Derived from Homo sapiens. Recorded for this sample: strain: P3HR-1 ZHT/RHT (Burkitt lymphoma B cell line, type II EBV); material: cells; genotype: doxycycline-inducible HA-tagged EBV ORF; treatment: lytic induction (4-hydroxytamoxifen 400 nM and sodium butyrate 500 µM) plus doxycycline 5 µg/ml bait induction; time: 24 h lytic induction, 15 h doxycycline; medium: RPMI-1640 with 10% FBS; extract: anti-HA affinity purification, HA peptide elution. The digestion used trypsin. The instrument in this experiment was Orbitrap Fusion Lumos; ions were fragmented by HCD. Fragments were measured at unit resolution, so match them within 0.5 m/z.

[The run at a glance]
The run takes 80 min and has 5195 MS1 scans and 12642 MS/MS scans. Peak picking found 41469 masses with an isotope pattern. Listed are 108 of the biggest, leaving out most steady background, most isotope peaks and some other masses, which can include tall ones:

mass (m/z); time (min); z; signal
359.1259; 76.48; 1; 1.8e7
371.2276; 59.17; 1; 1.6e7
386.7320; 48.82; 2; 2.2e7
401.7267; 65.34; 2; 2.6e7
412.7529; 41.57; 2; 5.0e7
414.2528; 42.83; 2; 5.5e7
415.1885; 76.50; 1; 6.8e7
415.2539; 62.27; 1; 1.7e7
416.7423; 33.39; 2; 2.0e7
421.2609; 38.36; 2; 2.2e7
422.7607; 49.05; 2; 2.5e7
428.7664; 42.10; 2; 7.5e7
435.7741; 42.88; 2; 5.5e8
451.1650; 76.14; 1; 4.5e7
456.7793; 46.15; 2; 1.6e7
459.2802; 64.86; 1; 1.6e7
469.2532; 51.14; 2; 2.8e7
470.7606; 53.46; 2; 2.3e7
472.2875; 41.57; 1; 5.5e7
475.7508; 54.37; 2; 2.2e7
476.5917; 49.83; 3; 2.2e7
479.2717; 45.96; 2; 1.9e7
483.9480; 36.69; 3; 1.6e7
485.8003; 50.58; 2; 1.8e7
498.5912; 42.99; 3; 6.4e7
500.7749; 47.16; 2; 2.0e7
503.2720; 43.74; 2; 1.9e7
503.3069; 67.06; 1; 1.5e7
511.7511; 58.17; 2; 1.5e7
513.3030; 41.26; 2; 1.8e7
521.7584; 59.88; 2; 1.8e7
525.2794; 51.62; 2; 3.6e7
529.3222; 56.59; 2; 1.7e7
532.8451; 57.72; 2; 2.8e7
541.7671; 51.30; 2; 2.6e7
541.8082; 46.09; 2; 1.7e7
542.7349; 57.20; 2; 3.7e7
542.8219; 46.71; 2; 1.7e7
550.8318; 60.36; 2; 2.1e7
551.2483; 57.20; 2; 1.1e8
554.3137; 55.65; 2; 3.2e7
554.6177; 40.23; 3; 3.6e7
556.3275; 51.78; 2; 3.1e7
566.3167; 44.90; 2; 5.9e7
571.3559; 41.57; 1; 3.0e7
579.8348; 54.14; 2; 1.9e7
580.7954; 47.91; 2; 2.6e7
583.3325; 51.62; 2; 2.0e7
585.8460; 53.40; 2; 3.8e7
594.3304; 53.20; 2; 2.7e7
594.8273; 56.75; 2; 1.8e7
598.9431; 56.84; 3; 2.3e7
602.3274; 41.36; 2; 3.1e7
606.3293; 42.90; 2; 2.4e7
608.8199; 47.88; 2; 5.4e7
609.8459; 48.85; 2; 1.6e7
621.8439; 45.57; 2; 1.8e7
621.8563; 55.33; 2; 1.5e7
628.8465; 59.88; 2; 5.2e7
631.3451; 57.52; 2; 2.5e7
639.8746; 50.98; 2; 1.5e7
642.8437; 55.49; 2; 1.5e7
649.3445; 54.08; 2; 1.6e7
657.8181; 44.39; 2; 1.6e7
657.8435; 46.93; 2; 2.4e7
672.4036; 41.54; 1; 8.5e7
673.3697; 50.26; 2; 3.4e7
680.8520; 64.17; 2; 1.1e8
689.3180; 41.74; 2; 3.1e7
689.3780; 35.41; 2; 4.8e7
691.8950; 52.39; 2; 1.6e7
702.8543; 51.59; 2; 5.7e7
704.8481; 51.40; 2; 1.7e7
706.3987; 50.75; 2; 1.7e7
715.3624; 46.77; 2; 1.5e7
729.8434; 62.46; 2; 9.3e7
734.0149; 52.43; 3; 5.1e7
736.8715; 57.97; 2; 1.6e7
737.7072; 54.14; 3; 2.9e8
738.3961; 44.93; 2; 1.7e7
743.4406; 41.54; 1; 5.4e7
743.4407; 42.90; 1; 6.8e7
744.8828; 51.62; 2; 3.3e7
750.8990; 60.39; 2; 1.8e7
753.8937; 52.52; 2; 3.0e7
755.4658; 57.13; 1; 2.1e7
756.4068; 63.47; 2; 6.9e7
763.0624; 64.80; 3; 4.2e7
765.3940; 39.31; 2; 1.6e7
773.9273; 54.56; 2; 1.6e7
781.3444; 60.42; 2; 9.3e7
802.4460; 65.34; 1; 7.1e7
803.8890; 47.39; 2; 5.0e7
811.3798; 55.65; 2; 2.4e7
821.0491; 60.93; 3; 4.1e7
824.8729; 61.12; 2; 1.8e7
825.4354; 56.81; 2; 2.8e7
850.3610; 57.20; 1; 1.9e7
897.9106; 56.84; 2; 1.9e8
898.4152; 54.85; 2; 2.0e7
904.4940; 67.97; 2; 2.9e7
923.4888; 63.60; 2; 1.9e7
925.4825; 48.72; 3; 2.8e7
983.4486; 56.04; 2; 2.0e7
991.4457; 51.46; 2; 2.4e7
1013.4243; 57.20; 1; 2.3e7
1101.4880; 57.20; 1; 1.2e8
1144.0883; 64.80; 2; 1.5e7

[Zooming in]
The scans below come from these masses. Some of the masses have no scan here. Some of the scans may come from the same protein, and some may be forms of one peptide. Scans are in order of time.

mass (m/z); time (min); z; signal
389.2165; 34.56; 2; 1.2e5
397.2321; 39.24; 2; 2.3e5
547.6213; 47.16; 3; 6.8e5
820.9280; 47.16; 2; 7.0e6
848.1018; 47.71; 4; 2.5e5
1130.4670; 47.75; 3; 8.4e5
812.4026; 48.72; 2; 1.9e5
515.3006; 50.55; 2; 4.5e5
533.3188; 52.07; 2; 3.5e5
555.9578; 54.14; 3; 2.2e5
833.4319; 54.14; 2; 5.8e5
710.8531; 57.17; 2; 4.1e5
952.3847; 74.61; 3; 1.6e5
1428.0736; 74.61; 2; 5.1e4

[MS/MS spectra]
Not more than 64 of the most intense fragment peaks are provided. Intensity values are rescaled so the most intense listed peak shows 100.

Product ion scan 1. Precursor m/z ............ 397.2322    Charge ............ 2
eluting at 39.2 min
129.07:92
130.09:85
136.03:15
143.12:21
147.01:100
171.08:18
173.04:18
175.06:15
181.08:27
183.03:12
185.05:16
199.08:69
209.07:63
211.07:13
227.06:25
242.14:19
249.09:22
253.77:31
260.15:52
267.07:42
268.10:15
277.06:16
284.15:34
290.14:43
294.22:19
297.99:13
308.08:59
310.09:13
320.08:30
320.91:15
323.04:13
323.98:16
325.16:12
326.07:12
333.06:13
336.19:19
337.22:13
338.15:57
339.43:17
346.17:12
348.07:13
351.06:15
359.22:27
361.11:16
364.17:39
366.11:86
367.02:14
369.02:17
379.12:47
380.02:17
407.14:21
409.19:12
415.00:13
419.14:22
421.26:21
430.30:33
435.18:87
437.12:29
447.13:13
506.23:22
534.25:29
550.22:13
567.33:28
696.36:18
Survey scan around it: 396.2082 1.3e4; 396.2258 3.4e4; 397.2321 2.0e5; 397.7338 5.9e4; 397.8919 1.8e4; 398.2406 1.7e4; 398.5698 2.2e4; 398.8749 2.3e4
Peaks accounted for: 147.01 y1 | 359.22 y3 | 430.30 y4 | 567.33 y5 | 284.15 y5²⁺ | 227.06 b2 | 364.17 b3 | 435.18 b4 | 550.22 b5 | 129.07 y1-H2O | 209.07 b2-H2O | 346.17 b3-H2O | 199.08 a2 | 336.19 a3
Proposed peptide: LIHADPK
Est. probability: 95%
From: Neurofibromin (NF1, P21359)

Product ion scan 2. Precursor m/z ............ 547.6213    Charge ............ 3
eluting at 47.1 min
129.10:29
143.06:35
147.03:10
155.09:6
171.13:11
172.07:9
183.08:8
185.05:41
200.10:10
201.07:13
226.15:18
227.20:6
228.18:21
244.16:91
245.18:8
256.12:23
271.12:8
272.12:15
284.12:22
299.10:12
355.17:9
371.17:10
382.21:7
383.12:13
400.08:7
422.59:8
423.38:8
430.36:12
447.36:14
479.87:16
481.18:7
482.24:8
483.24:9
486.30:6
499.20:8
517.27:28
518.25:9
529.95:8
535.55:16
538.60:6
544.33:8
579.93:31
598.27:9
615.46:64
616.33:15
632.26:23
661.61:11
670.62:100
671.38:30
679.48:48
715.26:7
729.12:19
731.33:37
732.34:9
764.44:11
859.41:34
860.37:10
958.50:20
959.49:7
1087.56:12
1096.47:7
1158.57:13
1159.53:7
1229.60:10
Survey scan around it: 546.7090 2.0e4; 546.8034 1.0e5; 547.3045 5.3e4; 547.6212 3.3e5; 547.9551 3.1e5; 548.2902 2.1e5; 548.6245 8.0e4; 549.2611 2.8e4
Peaks accounted for: 147.03 y1 | 244.16 y2 | 517.27 y5 | 632.26 y6 | 731.33 y7 | 859.41 y8 | 430.36 y8²⁺ | 958.50 y9 | 479.87 y9²⁺ | 1087.56 y10 | 544.33 y10²⁺ | 1158.57 y11 | 579.93 y11²⁺ | 1229.60 y12 | 615.46 y12²⁺ | 679.48 y13²⁺ | 729.12 y14²⁺ | 486.30 y14³⁺ | 764.44 y15²⁺ | 185.05 b2 | 284.12 b3 | 483.24 b5 | 129.10 y1-H2O | 226.15 y2-H2O | 355.17 y3-H2O | 499.20 y5-H2O | 256.12 a3 | 518.25 y5 iso1 | 732.34 y7 iso1 | 860.37 y8 iso1 | 959.49 y9 iso1 | 1159.53 y11 iso1
Proposed peptide: [Acetyl]-AAVQAAEVKVDGSEPK
Est. probability: 99%
From: Lysine--tRNA ligase (KARS1, Q15046)

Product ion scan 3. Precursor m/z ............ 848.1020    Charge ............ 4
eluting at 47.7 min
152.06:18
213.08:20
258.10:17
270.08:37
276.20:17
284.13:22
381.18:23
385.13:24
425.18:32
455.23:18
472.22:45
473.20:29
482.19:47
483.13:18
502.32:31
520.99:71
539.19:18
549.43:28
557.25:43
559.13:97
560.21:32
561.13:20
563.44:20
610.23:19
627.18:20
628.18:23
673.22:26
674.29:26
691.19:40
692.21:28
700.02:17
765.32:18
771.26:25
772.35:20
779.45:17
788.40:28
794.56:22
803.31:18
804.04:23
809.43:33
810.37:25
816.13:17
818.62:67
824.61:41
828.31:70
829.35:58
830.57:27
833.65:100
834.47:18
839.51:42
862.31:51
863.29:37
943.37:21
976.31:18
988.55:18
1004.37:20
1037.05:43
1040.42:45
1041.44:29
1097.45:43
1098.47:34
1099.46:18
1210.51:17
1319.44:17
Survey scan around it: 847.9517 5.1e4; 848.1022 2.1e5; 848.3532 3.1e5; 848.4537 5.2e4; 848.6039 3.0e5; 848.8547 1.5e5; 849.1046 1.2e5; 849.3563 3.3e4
Peaks accounted for: 276.20 y2 | 502.32 y4 | 559.13 y5 | 674.29 y6 | 771.26 y7 | 828.31 y8 | 943.37 y9 | 472.22 y9²⁺ | 1040.42 y10 | 520.99 y10²⁺ | 1097.45 y11 | 549.43 y11²⁺ | 1210.51 y12 | 824.61 y17²⁺ | 691.19 b8 | 1004.37 b11 | 258.10 y2-H2O | 673.22 b8-H2O | 976.31 a11 | 560.21 y5 iso1 | 1041.44 y10 iso1 | 1098.47 y11 iso1
Proposed peptide: GGGGDM[Oxidation]AEPSEAGDAPPDDGPPGELGPDGPDGPEEK
Est. probability: 90%
From: U1 small nuclear ribonucleoprotein 70 kDa (SNRNP70, P08621)

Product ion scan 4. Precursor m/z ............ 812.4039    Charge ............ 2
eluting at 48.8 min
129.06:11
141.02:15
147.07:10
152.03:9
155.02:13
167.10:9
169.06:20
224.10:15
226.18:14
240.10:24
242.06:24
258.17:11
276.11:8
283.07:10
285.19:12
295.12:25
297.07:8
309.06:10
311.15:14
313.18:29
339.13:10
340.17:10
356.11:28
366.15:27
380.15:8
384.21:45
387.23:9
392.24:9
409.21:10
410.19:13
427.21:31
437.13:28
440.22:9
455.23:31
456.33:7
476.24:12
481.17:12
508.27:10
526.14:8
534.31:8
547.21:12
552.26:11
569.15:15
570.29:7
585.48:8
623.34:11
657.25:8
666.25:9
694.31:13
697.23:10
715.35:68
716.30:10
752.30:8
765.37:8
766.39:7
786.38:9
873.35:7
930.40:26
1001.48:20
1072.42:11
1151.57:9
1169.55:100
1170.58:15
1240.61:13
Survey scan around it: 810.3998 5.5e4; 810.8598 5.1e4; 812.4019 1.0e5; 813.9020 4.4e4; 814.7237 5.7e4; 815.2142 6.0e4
Peaks accounted for: 387.23 y3 | 1240.61 y10 | 226.18 b2 | 313.18 b3 | 384.21 b4 | 694.31 b6 | 295.12 b3-H2O | 366.15 b4-H2O | 285.19 a3 | 356.11 a4 | 666.25 a6 | 765.37 a7
Proposed peptide: [Gln->pyro-Glu]-QNSAFYVDSELLVR
Est. probability: 99%
From: Cell death regulator Aven (AVEN, Q9NQS1)

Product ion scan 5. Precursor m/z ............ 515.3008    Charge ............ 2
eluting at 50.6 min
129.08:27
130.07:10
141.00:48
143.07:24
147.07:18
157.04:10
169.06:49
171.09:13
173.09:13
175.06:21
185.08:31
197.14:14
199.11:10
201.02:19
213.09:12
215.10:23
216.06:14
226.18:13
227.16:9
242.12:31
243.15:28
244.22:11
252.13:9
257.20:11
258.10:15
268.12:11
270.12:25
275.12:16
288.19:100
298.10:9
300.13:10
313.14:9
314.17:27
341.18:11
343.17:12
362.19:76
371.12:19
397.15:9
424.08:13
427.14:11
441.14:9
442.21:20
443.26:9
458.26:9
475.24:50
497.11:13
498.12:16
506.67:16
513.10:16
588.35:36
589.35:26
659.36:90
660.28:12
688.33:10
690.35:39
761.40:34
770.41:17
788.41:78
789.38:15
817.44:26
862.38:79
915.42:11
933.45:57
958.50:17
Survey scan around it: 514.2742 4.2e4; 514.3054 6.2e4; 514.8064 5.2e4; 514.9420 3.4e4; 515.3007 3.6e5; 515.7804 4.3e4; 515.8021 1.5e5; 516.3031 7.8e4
Peaks accounted for: 147.07 y1 | 475.24 y4 | 588.35 y5 | 659.36 y6 | 958.50 y9 | 185.08 b2 | 314.17 b3 | 371.12 b4 | 442.21 b5 | 129.08 y1-H2O | 458.26 y4-NH3 | 424.08 b5-H2O | 157.04 a2 | 343.17 a4 | 660.28 y6 iso1
Proposed peptide: ALEGALKEAK
Est. probability: 99%
From: Kinesin heavy chain isoform 5A (KIF5A, Q12840)

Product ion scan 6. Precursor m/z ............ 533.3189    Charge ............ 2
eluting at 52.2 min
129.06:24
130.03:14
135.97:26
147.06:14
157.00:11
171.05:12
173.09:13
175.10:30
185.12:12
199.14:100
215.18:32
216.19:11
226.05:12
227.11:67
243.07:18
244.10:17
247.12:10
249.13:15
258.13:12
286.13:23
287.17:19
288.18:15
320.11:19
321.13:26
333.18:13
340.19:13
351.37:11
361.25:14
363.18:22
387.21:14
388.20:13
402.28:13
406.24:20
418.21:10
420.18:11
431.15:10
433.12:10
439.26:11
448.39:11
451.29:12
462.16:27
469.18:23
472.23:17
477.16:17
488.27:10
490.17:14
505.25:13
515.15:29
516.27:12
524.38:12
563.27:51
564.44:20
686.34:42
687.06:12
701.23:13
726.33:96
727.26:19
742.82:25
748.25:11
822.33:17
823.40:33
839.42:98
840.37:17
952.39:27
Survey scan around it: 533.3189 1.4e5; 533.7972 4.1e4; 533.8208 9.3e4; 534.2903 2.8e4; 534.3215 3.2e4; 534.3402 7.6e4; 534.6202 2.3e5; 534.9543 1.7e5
Peaks accounted for: 175.10 y1 | 288.18 y2 | 563.27 y5 | 726.33 y6 | 839.42 y7 | 420.18 y7²⁺ | 952.39 y8 | 227.11 b2 | 340.19 b3 | 199.14 a2 | 524.38 precursor-H2O²⁺ | 135.97 immonium Y | 564.44 y5 iso1 | 727.26 y6 iso1 | 840.37 y7 iso1
Proposed peptide: ILLYSSTLR
Est. probability: 99%
From: Bridge-like lipid transfer protein family member 2 (BLTP2, Q14667)

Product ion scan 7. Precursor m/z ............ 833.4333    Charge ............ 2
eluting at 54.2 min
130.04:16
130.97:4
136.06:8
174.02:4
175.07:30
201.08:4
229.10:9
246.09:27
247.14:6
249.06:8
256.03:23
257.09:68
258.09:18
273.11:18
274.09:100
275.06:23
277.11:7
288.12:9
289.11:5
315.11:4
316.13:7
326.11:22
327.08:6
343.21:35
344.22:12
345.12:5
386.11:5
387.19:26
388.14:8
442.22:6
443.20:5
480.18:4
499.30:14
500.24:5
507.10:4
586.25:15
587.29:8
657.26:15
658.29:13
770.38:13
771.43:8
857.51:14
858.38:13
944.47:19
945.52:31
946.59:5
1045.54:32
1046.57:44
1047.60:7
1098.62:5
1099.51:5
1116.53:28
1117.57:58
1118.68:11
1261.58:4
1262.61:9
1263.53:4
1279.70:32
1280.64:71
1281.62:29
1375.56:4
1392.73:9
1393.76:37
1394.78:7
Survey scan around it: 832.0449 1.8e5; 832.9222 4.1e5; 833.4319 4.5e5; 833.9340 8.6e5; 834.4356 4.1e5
Peaks accounted for: 175.07 y1 | 274.09 y2 | 387.19 y3 | 1117.57 y9 | 1280.64 y10 | 258.09 b2 | 386.11 b3 | 1279.70 b10 | 1392.73 b11 | 257.09 y2-NH3 | 1099.51 y9-H2O | 1261.58 b10-H2O | 1375.56 b11-NH3 | 1262.61 y10-H2O or b10-NH3 | 136.06 immonium Y | 388.14 y3 iso1 | 1118.68 y9 iso1 | 1281.62 y10 iso1
Proposed peptide: EKKYQEDFNPLVR
Est. probability: 98%
From: Queuine tRNA-ribosyltransferase accessory subunit 2 (QTRT2, Q9H974)

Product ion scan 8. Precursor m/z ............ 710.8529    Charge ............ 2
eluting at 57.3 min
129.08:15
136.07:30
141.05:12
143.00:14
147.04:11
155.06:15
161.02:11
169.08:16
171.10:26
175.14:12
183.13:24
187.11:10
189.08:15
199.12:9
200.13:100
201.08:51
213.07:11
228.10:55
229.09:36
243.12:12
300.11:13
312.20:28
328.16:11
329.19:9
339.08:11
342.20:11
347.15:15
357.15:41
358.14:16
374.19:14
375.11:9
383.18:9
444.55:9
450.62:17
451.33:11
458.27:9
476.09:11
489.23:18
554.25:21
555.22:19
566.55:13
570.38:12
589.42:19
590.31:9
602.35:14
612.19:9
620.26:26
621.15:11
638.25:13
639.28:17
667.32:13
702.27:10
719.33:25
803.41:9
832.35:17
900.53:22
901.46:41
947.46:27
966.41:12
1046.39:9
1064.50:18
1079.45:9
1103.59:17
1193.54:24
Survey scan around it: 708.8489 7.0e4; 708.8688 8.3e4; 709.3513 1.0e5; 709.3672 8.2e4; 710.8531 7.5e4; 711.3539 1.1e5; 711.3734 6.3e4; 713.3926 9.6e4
Peaks accounted for: 147.04 y1 | 374.19 y3 | 489.23 y4 | 620.26 y5 | 719.33 y6 | 832.35 y7 | 947.46 y8 | 1046.39 y9 | 1103.59 y10 | 667.32 y12²⁺ | 189.08 b2 | 375.11 b4 | 702.27 b7 | 129.08 y1-H2O | 243.12 y2-NH3 | 171.10 b2-H2O | 300.11 b3-H2O | 357.15 b4-H2O | 161.02 a2 | 347.15 a4 | 621.15 y5 iso1
Proposed peptide: STEGVDIVMDNLK
Est. probability: 99%
From: WD repeat- and FYVE domain-containing protein 4 (WDFY4, Q6ZS81)

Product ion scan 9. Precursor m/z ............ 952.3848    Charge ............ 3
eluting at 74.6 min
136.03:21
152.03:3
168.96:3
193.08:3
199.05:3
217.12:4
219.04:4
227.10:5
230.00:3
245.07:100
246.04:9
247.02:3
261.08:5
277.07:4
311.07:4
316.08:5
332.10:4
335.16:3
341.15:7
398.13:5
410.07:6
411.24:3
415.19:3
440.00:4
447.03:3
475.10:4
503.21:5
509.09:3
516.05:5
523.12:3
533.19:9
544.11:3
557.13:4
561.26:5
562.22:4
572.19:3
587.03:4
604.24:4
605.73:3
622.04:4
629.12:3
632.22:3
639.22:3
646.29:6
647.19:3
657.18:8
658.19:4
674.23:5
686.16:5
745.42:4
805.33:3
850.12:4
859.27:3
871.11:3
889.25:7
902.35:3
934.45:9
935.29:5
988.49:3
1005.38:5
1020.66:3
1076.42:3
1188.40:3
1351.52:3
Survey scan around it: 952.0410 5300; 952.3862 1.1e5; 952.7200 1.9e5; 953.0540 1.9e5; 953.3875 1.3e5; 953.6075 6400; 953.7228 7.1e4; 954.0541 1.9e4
Peaks accounted for: 245.07 y2 | 316.08 y3 | 410.07 b3 | 557.13 b4 | 686.16 b5 | 902.35 b7 | 1188.40 b11 | 1351.52 b12 | 227.10 y2-H2O | 219.04 a2 | 136.03 immonium Y
Proposed peptide: DMYM[Oxidation]ESEGGDGYLAPENGYLMEAAPE
Est. probability: 85%
Competing matches: DM[Oxidation]YMESEGGDGYLAPENGYLMEAAPE 5%
The site of the modification is ambiguous.
From: U1 small nuclear ribonucleoprotein 70 kDa (SNRNP70, P08621)

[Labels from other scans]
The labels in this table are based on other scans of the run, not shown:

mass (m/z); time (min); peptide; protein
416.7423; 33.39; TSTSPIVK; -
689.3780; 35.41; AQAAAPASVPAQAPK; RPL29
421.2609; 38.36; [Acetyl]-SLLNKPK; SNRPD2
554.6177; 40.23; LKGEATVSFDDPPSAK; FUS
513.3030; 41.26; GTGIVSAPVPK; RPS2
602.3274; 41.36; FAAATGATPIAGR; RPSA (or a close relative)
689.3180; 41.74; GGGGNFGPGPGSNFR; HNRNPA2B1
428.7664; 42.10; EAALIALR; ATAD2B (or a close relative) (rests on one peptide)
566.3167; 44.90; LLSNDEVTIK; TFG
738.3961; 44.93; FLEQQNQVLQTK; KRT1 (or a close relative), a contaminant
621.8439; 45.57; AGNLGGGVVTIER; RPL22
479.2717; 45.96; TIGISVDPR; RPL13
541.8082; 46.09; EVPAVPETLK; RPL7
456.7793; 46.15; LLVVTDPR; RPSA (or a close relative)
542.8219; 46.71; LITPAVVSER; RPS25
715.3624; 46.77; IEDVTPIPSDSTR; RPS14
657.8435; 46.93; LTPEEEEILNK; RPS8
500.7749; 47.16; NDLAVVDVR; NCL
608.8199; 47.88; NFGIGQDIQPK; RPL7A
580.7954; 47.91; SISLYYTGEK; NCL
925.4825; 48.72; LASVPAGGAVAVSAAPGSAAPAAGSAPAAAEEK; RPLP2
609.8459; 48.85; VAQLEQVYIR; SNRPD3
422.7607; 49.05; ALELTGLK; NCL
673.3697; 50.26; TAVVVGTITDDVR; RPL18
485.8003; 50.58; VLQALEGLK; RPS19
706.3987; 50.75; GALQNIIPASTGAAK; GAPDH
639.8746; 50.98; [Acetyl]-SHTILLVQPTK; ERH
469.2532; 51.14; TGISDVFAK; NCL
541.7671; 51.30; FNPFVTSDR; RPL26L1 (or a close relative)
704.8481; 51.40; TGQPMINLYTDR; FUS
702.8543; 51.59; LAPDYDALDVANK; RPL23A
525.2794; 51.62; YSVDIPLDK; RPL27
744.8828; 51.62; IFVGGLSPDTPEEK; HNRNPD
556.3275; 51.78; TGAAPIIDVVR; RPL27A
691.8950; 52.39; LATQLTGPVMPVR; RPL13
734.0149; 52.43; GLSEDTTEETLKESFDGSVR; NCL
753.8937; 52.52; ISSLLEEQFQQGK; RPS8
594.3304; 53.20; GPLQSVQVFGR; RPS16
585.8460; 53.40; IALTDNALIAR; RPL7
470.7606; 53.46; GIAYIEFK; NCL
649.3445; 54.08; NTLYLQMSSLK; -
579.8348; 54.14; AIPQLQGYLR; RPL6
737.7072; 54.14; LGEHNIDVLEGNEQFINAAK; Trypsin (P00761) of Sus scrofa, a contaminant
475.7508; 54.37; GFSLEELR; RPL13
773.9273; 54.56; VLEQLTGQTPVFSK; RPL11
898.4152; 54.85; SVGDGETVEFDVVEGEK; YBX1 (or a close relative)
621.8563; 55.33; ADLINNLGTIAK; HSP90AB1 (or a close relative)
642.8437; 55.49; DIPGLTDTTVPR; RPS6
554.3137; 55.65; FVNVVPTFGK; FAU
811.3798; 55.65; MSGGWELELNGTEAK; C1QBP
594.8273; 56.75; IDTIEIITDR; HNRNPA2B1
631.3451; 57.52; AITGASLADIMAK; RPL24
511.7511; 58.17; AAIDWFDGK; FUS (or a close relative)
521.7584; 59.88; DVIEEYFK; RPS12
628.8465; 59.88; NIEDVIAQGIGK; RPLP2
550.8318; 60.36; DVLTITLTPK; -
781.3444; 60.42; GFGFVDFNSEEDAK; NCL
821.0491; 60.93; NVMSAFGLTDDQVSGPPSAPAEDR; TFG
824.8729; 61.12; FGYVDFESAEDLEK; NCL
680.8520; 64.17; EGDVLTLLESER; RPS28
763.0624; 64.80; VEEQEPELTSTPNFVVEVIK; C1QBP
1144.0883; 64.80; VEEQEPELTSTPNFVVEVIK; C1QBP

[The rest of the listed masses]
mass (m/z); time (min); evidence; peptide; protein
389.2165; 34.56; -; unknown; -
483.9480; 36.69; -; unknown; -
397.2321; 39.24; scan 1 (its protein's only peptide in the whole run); LIHADPK; NF1 (rests on one peptide)
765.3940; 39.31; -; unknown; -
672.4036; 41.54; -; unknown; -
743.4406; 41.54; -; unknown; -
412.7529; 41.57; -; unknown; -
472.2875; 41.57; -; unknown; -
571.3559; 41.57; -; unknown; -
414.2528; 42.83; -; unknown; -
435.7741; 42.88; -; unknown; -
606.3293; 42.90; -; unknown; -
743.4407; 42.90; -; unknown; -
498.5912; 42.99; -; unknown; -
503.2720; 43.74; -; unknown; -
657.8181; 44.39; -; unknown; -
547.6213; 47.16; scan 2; [Acetyl]-AAVQAAEVKVDGSEPK; KARS1
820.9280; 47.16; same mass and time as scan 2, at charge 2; [Acetyl]-AAVQAAEVKVDGSEPK; KARS1
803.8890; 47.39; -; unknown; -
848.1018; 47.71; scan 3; GGGGDM[Oxidation]AEPSEAGDAPPDDGPPGELGPDGPDGPEEK; SNRNP70
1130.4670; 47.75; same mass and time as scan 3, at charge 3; GGGGDM[Oxidation]AEPSEAGDAPPDDGPPGELGPDGPDGPEEK; SNRNP70
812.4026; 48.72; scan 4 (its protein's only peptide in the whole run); [Gln->pyro-Glu]-QNSAFYVDSELLVR; AVEN (rests on one peptide)
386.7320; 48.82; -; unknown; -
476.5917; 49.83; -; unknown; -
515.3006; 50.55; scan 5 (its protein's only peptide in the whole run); ALEGALKEAK; KIF5A (rests on one peptide)
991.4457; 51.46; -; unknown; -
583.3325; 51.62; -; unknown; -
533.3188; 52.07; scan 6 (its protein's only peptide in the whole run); ILLYSSTLR; BLTP2 (rests on one peptide)
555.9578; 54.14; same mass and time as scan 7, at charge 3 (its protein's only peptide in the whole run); EKKYQEDFNPLVR; QTRT2 (rests on one peptide)
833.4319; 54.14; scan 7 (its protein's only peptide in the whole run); EKKYQEDFNPLVR; QTRT2 (rests on one peptide)
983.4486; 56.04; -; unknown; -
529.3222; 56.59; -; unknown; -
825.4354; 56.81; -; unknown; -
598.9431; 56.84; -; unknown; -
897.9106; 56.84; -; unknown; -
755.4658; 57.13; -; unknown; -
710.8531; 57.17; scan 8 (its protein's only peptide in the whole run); STEGVDIVMDNLK; WDFY4 (rests on one peptide)
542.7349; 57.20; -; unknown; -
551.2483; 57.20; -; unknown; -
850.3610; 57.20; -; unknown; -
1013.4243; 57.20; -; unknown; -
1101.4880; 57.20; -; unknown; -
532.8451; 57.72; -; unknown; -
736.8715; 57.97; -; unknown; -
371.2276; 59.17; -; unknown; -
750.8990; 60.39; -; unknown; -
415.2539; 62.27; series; likely a PEG-type polymer or detergent, in a series with steps of C2H4O; -
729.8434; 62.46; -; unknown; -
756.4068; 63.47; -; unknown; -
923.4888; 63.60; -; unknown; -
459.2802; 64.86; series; likely a PEG-type polymer or detergent, in a series with steps of C2H4O; -
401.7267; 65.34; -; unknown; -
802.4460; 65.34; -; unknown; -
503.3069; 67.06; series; likely a PEG-type polymer or detergent, in a series with steps of C2H4O; -
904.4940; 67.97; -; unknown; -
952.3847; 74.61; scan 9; DMYM[Oxidation]ESEGGDGYLAPENGYLMEAAPE (site uncertain); SNRNP70
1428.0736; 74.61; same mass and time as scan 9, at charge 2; DMYM[Oxidation]ESEGGDGYLAPENGYLMEAAPE (site uncertain); SNRNP70
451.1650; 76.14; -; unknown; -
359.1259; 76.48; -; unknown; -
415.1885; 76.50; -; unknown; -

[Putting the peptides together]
- Scans 3 and 9: 2 peptides of U1 small nuclear ribonucleoprotein 70 kDa (SNRNP70, P08621). These scans cover residues 311-346 and 412-437 of its 437 residues.